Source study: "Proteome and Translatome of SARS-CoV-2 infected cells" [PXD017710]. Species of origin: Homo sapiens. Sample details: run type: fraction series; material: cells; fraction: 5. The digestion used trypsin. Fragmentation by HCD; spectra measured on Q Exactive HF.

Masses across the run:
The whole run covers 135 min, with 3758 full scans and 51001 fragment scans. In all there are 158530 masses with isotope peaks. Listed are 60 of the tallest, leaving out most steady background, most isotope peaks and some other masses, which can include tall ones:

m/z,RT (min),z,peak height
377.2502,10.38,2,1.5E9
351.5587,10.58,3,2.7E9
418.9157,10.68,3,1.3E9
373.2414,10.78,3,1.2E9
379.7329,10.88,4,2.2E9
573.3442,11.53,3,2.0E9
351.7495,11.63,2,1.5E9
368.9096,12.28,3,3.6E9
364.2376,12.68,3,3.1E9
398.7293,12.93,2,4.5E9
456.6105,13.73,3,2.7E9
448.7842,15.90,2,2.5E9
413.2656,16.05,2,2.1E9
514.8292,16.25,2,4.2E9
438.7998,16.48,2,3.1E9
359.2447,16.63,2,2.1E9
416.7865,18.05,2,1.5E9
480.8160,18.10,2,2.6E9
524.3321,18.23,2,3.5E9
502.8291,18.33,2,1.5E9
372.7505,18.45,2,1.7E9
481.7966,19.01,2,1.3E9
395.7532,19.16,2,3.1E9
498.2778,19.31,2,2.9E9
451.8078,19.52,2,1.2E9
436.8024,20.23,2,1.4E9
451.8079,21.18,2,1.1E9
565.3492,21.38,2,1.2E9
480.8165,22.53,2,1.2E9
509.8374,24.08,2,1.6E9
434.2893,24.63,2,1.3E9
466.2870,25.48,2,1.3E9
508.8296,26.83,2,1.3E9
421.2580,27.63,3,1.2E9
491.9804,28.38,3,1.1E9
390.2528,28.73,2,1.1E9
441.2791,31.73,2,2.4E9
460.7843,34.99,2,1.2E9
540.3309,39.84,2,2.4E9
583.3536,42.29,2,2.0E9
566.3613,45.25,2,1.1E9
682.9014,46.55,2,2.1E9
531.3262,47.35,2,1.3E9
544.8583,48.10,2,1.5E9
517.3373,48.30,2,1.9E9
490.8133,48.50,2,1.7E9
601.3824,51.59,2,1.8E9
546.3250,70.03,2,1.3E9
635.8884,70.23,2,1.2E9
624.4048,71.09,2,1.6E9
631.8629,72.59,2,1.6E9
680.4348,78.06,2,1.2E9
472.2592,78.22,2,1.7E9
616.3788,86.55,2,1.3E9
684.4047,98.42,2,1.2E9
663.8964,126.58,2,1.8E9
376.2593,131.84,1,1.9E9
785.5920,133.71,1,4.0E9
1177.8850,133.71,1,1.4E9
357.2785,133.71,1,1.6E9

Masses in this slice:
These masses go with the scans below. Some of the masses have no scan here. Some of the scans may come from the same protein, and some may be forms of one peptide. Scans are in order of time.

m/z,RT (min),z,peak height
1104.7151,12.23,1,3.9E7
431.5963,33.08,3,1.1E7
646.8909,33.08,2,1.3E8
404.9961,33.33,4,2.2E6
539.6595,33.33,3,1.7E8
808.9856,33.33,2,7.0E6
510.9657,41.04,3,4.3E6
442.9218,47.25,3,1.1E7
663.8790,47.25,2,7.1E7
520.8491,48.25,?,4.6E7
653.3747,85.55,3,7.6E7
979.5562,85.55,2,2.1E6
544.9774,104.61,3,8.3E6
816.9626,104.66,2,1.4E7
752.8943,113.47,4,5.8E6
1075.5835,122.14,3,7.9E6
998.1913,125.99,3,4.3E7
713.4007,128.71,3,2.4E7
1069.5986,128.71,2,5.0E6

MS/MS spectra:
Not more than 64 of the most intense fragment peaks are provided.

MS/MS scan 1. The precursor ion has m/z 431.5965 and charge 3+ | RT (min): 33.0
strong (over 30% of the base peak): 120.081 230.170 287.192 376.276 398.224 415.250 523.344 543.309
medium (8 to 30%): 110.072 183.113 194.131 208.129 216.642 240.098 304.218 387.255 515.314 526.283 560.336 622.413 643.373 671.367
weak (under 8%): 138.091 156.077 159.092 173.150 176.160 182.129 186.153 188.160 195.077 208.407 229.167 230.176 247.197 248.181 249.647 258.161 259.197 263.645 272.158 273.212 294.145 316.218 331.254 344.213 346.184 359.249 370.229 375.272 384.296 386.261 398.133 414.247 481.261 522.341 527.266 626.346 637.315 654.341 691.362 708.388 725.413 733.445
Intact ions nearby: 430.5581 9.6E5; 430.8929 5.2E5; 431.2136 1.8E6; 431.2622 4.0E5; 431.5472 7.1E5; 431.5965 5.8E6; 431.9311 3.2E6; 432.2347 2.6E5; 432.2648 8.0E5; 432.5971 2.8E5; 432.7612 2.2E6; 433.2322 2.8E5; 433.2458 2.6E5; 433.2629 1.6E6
Peak identities: 120.081 (F immonium) | 230.170 (whole tag) | 259.197 (a1+) | 287.192 (b1+) | 359.249 (y1-NH3+) | 376.276 (y1+) | 387.255 (a2+) | 398.224 (b2-NH3+) | 415.250 (b2+) | 515.314 (a3+) | 523.344 (y2+) | 526.283 (b3-NH3+) | 543.309 (b3+) | 622.413 (y3+) | 643.373 (a4+) | 654.341 (b4-NH3+) | 671.367 (b4+) | 733.445 (y4-NH3+)
Candidate peptides: {"(tmt)-GQQQVFK(tmt)": "99%"}

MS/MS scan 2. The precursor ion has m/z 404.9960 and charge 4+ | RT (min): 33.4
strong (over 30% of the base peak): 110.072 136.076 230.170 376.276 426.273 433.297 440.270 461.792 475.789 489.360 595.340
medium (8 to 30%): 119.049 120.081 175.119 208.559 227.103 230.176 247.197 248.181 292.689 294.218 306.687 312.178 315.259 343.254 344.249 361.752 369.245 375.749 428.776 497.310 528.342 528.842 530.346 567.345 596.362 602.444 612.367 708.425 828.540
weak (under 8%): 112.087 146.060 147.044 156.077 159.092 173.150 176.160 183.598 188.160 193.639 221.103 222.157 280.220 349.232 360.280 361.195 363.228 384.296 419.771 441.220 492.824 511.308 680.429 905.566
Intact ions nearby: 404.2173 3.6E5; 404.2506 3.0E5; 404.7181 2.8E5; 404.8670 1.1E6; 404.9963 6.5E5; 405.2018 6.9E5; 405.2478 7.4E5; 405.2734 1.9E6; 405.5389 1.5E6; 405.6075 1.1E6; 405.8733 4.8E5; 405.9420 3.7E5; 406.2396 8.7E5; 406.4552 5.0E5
Peak identities: 136.076 (Y immonium) | 230.170 (whole tag) | 294.218 (b1++) | 375.749 (b2++) | 376.276 (y1+) | 433.297 (y2+) | 440.270 (b3++) | 475.789 (b4++) | 511.308 (b5++) | 596.362 (y3+)
Candidate peptides: {"(tmt)-K(tmt)YEAAYGK(tmt)": "99%"}

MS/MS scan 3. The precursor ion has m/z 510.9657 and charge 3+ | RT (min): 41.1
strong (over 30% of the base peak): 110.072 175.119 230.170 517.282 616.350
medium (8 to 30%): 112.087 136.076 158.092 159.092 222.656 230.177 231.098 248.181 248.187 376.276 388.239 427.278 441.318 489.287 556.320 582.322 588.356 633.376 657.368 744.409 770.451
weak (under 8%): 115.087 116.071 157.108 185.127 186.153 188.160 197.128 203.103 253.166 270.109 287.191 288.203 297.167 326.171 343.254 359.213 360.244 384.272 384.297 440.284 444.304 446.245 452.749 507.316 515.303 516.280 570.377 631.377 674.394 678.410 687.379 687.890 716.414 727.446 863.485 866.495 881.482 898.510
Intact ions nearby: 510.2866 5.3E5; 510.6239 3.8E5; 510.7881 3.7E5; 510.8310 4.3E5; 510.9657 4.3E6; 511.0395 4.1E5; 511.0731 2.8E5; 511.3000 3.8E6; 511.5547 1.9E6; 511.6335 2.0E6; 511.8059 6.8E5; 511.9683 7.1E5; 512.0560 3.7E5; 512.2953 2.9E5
Peak identities: 112.087 (R-NH3 immonium) | 157.108 (y1-H2O+) | 158.092 (y1-NH3+) | 175.119 (y1+) | 203.103 (int TE-CO) | 222.656 (y3++) | 230.170 (whole tag) | 231.098 (int TE) | 287.191 (b1+) | 360.244 (a2+) | 388.239 (b2+) | 427.278 (y3-NH3+) | 444.304 (y3+) | 489.287 (a3+) | 517.282 (b3+) | 556.320 (y4-NH3+) | 588.356 (a4+) | 616.350 (b4+) | 657.368 (y5-NH3+) | 674.394 (y5+) | 716.414 (a5+) | 744.409 (b5+) | 770.451 (y6-NH3+) | 898.510 (y7-NH3+)
Candidate peptides: {"(tmt)-GTEVQLTELRR": "99%"}

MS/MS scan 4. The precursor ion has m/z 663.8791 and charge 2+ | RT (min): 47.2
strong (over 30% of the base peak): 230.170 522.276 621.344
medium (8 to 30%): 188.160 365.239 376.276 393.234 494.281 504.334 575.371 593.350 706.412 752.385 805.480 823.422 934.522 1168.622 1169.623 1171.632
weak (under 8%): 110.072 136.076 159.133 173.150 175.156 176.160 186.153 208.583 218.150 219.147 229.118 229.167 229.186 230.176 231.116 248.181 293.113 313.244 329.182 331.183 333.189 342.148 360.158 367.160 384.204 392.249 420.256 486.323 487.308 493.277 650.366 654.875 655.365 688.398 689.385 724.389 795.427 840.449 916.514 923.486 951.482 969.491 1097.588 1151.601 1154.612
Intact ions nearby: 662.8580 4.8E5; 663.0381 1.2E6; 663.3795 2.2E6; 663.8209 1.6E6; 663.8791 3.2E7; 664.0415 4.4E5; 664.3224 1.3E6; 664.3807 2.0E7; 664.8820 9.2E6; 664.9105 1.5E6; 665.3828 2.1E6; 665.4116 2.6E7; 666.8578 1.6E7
Peak identities: 136.076 (Y immonium) | 229.118 (int EV) | 230.170 (whole tag) | 231.116 (int VM) | 342.148 (int EVM-H2O) | 360.158 (int EVM) | 365.239 (a1+) | 376.276 (y1+) | 393.234 (b1+) | 486.323 (y2-H2O+) | 487.308 (y2-NH3+) | 494.281 (a2+) | 504.334 (y2+) | 522.276 (b2+) | 575.371 (y3+) | 593.350 (a3+) | 621.344 (b3+) | 654.875 (precursor-H2O++) | 655.365 (precursor-NH3++) | 688.398 (y4-H2O+) | 689.385 (y4-NH3+) | 706.412 (y4+) | 724.389 (a4+) | 752.385 (b4+) | 795.427 (a5+) | 805.480 (y5+) | 823.422 (b5+) | 916.514 (y6-H2O+) | 923.486 (a6+) | 934.522 (y6+) | 951.482 (b6+)
Candidate peptides: {"(tmt)-YEVMAQK(tmt)": "99%"}

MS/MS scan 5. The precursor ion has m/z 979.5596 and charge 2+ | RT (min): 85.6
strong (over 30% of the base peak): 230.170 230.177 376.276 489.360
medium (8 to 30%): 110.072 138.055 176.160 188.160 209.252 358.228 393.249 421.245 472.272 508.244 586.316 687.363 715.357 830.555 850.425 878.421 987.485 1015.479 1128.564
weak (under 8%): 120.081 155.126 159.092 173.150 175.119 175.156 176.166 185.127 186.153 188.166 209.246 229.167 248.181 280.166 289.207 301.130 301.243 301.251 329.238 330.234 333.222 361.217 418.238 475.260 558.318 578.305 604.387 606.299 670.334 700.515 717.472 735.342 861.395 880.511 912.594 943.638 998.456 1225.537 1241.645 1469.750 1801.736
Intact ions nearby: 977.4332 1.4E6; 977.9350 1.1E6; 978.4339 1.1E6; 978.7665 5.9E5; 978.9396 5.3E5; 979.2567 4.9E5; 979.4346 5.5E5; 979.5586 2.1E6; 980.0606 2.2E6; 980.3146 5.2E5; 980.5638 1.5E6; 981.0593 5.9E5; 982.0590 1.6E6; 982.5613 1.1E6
Peak identities: 110.072 (H immonium) | 230.170 (whole tag) | 301.130 (int YH) | 330.234 (a1+) | 358.228 (b1+) | 376.276 (y1+) | 472.272 (b2+) | 489.360 (y2+) | 508.244 (b6++) | 558.318 (a3+) | 586.316 (b3+) | 604.387 (y3+) | 687.363 (a4+) | 715.357 (b4+) | 717.472 (y4+) | 830.555 (y5+) | 850.425 (a5+) | 861.395 (b5-NH3+) | 878.421 (b5+) | 943.638 (y6+) | 987.485 (a6+) | 998.456 (b6-NH3+) | 1015.479 (b6+) | 1128.564 (b7+) | 1241.645 (b8+) | 1469.750 (b10+)
Candidate peptides: {"(tmt)-QNNEYHILLDIK(tmt)": "99%"}

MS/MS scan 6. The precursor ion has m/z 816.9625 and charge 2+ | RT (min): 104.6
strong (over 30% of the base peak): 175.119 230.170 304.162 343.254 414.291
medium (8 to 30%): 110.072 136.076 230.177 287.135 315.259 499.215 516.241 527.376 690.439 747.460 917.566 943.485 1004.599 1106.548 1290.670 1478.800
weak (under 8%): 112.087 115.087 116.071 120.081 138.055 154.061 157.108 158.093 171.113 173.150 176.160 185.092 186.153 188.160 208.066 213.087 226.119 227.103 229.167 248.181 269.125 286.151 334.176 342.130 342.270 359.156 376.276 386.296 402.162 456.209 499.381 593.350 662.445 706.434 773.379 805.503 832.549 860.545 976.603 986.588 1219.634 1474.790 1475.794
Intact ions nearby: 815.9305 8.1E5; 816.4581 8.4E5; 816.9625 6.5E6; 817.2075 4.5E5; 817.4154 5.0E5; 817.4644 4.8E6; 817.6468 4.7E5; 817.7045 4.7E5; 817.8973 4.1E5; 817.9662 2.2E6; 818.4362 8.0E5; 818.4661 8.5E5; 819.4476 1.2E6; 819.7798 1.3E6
Peak identities: 112.087 (R-NH3 immonium) | 136.076 (Y immonium) | 157.108 (y1-H2O+) | 158.093 (y1-NH3+) | 171.113 (int GL) | 175.119 (y1+) | 185.092 (int PD-CO) | 213.087 (int PD) | 230.170 (whole tag) | 286.151 (y2-H2O+) | 287.135 (y2-NH3+) | 304.162 (y2+) | 315.259 (a1+) | 334.176 (int LYG) | 342.130 (int PDE) | 343.254 (b1+) | 386.296 (a2+) | 402.162 (y3-NH3+) | 414.291 (b2+) | 499.215 (y4-NH3+) | 499.381 (a3+) | 516.241 (y4+) | 527.376 (b3+) | 662.445 (a4+) | 690.439 (b4+) | 747.460 (b5+) | 773.379 (y7+) | 832.549 (a6+) | 860.545 (b6+) | 917.566 (b7+) | 943.485 (y9+) | 976.603 (a8+) | 986.588 (b8-H2O+) | 1004.599 (b8+) | 1106.548 (y10+) | 1219.634 (y11+) | 1290.670 (y12+)
Candidate peptides: {"(tmt)-IALYGLGSIPDER": "99%"}

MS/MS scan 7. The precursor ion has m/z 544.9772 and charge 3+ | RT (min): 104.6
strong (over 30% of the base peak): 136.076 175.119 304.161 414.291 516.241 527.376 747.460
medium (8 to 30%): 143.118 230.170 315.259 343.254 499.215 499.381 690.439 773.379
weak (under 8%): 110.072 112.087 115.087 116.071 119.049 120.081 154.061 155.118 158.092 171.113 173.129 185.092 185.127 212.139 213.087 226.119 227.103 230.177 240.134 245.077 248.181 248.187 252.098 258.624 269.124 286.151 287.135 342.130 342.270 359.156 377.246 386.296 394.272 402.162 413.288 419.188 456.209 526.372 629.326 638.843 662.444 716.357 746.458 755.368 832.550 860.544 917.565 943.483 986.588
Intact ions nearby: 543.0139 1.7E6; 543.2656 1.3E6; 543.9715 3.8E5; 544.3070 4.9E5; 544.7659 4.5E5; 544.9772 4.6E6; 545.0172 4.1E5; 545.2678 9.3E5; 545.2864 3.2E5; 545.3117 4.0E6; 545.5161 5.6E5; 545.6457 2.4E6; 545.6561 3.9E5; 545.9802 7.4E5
Same neutral mass as scan 6, at another charge and at about the same time. The peaks in common include scan 6's b5+, b6+, b7+, y1+, y2+, y4+, y7+ and y9+.
Peak identities: 112.087 (R-NH3 immonium) | 136.076 (Y immonium) | 143.118 (int GL-CO) | 158.092 (y1-NH3+) | 171.113 (int GL) | 175.119 (y1+) | 185.092 (int PD-CO) | 185.127 (int AL) | 213.087 (int PD) | 230.170 (whole tag) | 245.077 (int DE) | 258.624 (y4++) | 286.151 (y2-H2O+) | 287.135 (y2-NH3+) | 304.161 (y2+) | 315.259 (a1+) | 342.130 (int PDE) | 343.254 (b1+) | 386.296 (a2+) | 402.162 (y3-NH3+) | 414.291 (b2+) | 419.188 (y3+) | 499.215 (y4-NH3+) | 499.381 (a3+) | 516.241 (y4+) | 527.376 (b3+) | 629.326 (y5+) | 662.444 (a4+) | 690.439 (b4+) | 716.357 (y6+) | 747.460 (b5+) | 755.368 (y7-H2O+) | 773.379 (y7+) | 832.550 (a6+) | 860.544 (b6+) | 917.565 (b7+) | 943.483 (y9+) | 986.588 (b8-H2O+)
Candidate peptides: {"(tmt)-IALYGLGSIPDER": "99%"}

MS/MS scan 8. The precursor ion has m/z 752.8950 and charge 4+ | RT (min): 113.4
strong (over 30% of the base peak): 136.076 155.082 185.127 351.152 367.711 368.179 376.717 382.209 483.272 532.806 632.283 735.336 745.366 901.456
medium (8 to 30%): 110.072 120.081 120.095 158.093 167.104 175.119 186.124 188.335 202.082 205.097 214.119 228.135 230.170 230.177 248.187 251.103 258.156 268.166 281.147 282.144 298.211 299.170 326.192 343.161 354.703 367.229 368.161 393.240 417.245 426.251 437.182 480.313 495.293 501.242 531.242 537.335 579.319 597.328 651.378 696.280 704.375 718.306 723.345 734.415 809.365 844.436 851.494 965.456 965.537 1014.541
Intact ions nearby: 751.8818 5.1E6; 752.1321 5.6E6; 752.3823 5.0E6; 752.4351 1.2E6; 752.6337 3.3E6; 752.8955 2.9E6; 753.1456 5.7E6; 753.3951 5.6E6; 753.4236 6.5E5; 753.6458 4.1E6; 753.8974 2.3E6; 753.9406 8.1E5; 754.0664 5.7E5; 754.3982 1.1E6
Peak identities: 110.072 (H immonium) | 158.093 (y1-NH3+) | 175.119 (y1+) | 230.170 (whole tag) | 258.156 (y2-CH4SO+) | 268.166 (int PGL) | 326.192 (b4++) | 343.161 (int NVE) | 367.229 (b1+) | 367.711 (b5-H2O++) | 376.717 (b5++) | 382.209 (int PGLN) | 417.245 (b6-H2O++) | 426.251 (b6++) | 480.313 (b2+) | 483.272 (b7++) | 495.293 (int PGLNL) | 501.242 (y4-CH4SO+) | 532.806 (b8++) | 537.335 (b3+) | 597.328 (b9++) | 632.283 (y5-CH4SO+) | 651.378 (b4+) | 696.280 (y5+) | 704.375 (b11++) | 734.415 (b5-H2O+) | 745.366 (y6-CH4SO+) | 809.365 (y6+) | 844.436 (y7-CH4SO+) | 851.494 (b6+) | 901.456 (y8-CH4SO+) | 965.456 (y8+) | 965.537 (b7+) | 1014.541 (y9-CH4SO+)
Candidate peptides: {"(tmt)-HLGNTVNVEVDAAPGLNLGVIMNEM(ox)R": "50%", "(tmt)-HLGNTVNVEVDAAPGLNLGVIM(ox)NEMR": "45%"}

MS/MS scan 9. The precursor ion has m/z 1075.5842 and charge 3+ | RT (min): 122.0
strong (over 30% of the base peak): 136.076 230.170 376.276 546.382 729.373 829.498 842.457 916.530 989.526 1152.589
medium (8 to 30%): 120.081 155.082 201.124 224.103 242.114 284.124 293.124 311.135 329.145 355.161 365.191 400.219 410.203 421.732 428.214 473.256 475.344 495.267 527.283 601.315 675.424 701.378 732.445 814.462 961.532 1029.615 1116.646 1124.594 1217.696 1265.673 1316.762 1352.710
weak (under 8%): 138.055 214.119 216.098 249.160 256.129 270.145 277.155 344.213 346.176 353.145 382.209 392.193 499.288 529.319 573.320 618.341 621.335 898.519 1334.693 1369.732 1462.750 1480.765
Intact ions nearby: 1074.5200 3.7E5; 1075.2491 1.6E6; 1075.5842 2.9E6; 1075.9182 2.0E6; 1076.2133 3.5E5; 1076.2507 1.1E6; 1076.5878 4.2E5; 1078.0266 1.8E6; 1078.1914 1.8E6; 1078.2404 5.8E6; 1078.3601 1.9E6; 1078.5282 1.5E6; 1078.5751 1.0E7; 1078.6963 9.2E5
Peak identities: 120.081 (F immonium) | 136.076 (Y immonium) | 155.082 (int PG) | 201.124 (int IS) | 216.098 (int SQ) | 224.103 (int PGS-H2O) | 230.170 (whole tag) | 242.114 (int PGS) | 249.160 (int YI-CO) | 277.155 (int YI) | 284.124 (int PGE) | 329.145 (int PGSS) | 344.213 (b1+) | 355.161 (int PGEA) | 376.276 (y1+) | 428.214 (int PGSSV) | 473.256 (b2+) | 475.344 (y2+) | 527.283 (int PGSSVV) | 546.382 (y3+) | 573.320 (a3+) | 601.315 (b3+) | 675.424 (y4+) | 701.378 (a4+) | 729.373 (b4+) | 732.445 (y5+) | 814.462 (a5+) | 829.498 (y6+) | 842.457 (b5+) | 898.519 (y7-H2O+) | 916.530 (y7+) | 961.532 (a6+) | 989.526 (b6+) | 1029.615 (y8+) | 1116.646 (y9+) | 1124.594 (a7+) | 1152.589 (b7+) | 1217.696 (y10+) | 1265.673 (b8+) | 1316.762 (y11+) | 1334.693 (b9-H2O+) | 1352.710 (b9+) | 1462.750 (b10-H2O+) | 1480.765 (b10+)
Candidate peptides: {"(tmt)-NEQQLFYISQPGSSVVTSLSPGEAVK(tmt) at M+1": "99%"}

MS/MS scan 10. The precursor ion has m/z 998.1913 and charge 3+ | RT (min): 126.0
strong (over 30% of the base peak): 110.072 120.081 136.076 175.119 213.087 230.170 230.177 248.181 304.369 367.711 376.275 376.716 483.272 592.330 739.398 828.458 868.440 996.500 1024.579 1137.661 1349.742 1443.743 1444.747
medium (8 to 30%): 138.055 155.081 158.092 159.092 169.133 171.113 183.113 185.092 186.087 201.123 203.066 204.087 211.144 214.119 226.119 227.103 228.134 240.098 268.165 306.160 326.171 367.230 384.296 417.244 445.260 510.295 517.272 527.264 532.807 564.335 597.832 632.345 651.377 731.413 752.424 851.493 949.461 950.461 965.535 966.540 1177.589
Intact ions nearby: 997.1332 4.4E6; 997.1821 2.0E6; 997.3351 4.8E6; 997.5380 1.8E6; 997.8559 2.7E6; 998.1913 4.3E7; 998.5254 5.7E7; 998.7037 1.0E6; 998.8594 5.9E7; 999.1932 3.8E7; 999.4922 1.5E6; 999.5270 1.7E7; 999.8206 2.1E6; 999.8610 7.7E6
Peak identities: 110.072 (H immonium) | 158.092 (y1-NH3+) | 175.119 (y1+) | 226.119 (int APG) | 230.170 (whole tag) | 268.165 (int PGL) | 306.160 (y2+) | 367.230 (b1+) | 367.711 (b5-H2O++) | 376.716 (b5++) | 417.244 (b6-H2O++) | 483.272 (b7++) | 532.807 (b8++) | 651.377 (b4+) | 752.424 (b5+) | 851.493 (b6+) | 949.461 (y8+) | 965.535 (b7+) | 1443.743 (y13+) | 1444.747 (y13+ isotope)
Candidate peptides: {"(tmt)-HLGNTVNVEVDAAPGLNLGVIMNEMR": "90%"}

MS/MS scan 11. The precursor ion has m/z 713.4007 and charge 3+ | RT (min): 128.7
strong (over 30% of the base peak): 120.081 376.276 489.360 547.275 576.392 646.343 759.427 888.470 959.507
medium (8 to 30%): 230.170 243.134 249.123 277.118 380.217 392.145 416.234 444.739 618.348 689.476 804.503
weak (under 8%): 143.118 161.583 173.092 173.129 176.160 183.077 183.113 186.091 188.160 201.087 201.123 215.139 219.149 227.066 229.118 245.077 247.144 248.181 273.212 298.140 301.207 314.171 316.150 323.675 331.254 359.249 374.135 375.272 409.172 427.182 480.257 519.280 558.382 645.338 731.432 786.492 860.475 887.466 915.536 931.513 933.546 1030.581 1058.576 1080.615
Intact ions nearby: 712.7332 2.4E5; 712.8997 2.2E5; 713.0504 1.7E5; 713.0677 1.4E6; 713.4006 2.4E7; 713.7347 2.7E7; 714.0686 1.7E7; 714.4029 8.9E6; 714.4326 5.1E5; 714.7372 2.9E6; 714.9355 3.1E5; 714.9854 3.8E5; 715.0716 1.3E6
Peak identities: 120.081 (F immonium) | 173.092 (int EA-CO) | 173.129 (int LS-CO) | 183.077 (int EA-H2O) | 183.113 (int LS-H2O) | 201.087 (int EA) | 201.123 (int LS) | 215.139 (int IE-CO) | 219.149 (int VF-CO) | 227.066 (int ED-H2O) | 229.118 (int DL) | 230.170 (whole tag) | 243.134 (int IE) | 245.077 (int ED) | 247.144 (int VF) | 249.123 (int FE-CO) | 273.212 (a1+) | 277.118 (int FE) | 298.140 (int DLS-H2O) | 301.207 (b1+) | 314.171 (int IEA) | 316.150 (int DLS) | 359.249 (y1-NH3+) | 374.135 (int FED-H2O) | 376.276 (y1+) | 392.145 (int FED) | 416.234 (b2+) | 489.360 (y2+) | 519.280 (a3+) | 547.275 (b3+) | 558.382 (y3-H2O+) | 576.392 (y3+) | 618.348 (a4+) | 646.343 (b4+) | 689.476 (y4+) | 731.432 (a5+) | 759.427 (b5+) | 786.492 (y5-H2O+) | 804.503 (y5+) | 860.475 (a6+) | 888.470 (b6+) | 915.536 (y6-H2O+) | 931.513 (a7+) | 933.546 (y6+) | 959.507 (b7+) | 1030.581 (a8+) | 1058.576 (b8+) | 1080.615 (y7+)
Candidate peptides: {"(tmt)-ADMVIEAVFEDLSLK(tmt)": "99%"}

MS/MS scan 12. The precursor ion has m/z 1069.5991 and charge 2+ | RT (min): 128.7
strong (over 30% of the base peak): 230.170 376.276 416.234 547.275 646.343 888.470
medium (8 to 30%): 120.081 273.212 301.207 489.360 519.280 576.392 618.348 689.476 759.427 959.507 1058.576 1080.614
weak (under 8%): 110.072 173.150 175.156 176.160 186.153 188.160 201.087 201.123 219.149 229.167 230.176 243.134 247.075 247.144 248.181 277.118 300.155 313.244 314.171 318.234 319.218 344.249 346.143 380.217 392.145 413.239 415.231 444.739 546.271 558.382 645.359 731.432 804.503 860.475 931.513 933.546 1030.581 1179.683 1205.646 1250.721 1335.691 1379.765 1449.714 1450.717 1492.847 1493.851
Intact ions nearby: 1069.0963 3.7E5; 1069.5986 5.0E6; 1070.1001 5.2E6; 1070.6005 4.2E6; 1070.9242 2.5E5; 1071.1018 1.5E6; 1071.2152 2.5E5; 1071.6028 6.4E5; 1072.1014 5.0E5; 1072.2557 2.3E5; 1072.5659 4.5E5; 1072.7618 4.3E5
Same neutral mass as scan 11, at another charge and at about the same time. The peaks in common include that scan's b8+, y1+, y2+, y3+, y4+, y5+, y6+ and y7+.
Peak identities: 120.081 (F immonium) | 201.087 (int EA) | 201.123 (int LS) | 219.149 (int VF-CO) | 230.170 (whole tag) | 243.134 (int IE) | 247.075 (int DM) | 247.144 (int VF) | 273.212 (a1+) | 277.118 (int FE) | 300.155 (int EAV) | 301.207 (b1+) | 314.171 (int IEA) | 346.143 (int DMV) | 376.276 (y1+) | 392.145 (int FED) | 413.239 (int VIEA) | 416.234 (b2+) | 489.360 (y2+) | 519.280 (a3+) | 547.275 (b3+) | 558.382 (y3-H2O+) | 576.392 (y3+) | 618.348 (a4+) | 646.343 (b4+) | 689.476 (y4+) | 731.432 (a5+) | 759.427 (b5+) | 804.503 (y5+) | 860.475 (a6+) | 888.470 (b6+) | 931.513 (a7+) | 933.546 (y6+) | 959.507 (b7+) | 1030.581 (a8+) | 1058.576 (b8+) | 1080.614 (y7+) | 1179.683 (y8+) | 1205.646 (b9+) | 1250.721 (y9+) | 1379.765 (y10+) | 1449.714 (b11+) | 1450.717 (b11+ isotope) | 1492.847 (y11+) | 1493.851 (y11+ isotope)
Candidate peptides: {"(tmt)-ADMVIEAVFEDLSLK(tmt)": "99%"}

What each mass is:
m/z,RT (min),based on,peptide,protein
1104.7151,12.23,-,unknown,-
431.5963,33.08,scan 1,(tmt)-GQQQVFK(tmt),HADHA
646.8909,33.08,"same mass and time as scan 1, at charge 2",(tmt)-GQQQVFK(tmt),HADHA
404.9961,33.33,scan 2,(tmt)-K(tmt)YEAAYGK(tmt),HADHA
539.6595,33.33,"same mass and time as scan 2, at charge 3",(tmt)-K(tmt)YEAAYGK(tmt),HADHA
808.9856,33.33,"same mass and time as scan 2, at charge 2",(tmt)-K(tmt)YEAAYGK(tmt),HADHA
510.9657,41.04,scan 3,(tmt)-GTEVQLTELRR,KRT20 (or a close relative)
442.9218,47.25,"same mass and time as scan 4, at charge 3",(tmt)-YEVMAQK(tmt),KRT20 (or a close relative)
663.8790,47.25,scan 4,(tmt)-YEVMAQK(tmt),KRT20 (or a close relative)
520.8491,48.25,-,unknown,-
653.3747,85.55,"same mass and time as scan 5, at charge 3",(tmt)-QNNEYHILLDIK(tmt),KRT20 (or a close relative)
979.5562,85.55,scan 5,(tmt)-QNNEYHILLDIK(tmt),KRT20 (or a close relative)
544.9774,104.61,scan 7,(tmt)-IALYGLGSIPDER,MRE11
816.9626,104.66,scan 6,(tmt)-IALYGLGSIPDER,MRE11
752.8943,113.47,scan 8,(tmt)-HLGNTVNVEVDAAPGLNLGVIMNEM(ox)R (site uncertain),KRT20 (or a close relative)
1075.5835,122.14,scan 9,(tmt)-NEQQLFYISQPGSSVVTSLSPGEAVK(tmt) at M+1,MRE11
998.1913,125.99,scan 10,(tmt)-HLGNTVNVEVDAAPGLNLGVIMNEMR,KRT20 (or a close relative)
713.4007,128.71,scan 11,(tmt)-ADMVIEAVFEDLSLK(tmt),HADHA
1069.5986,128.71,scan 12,(tmt)-ADMVIEAVFEDLSLK(tmt),HADHA

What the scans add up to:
- Scans 1, 2, 11 and 12: 3 peptides of Trifunctional enzyme subunit alpha, mitochondrial (HADHA, P40939). These scans cover residues 400-406, 441-455 and 735-742 of its 763 residues.
- Scans 3, 4, 5, 8 and 10: 4 peptides of Keratin, type I cytoskeletal 20 (KRT20, P35900). These scans cover residues 218-243, 246-252, 281-291 and 349-360 of its 424 residues.
- Scans 6, 7 and 9: 2 peptides of Double-strand break repair protein MRE11 (MRE11, P49959). These scans cover residues 176-188 and 256-281 of its 708 residues.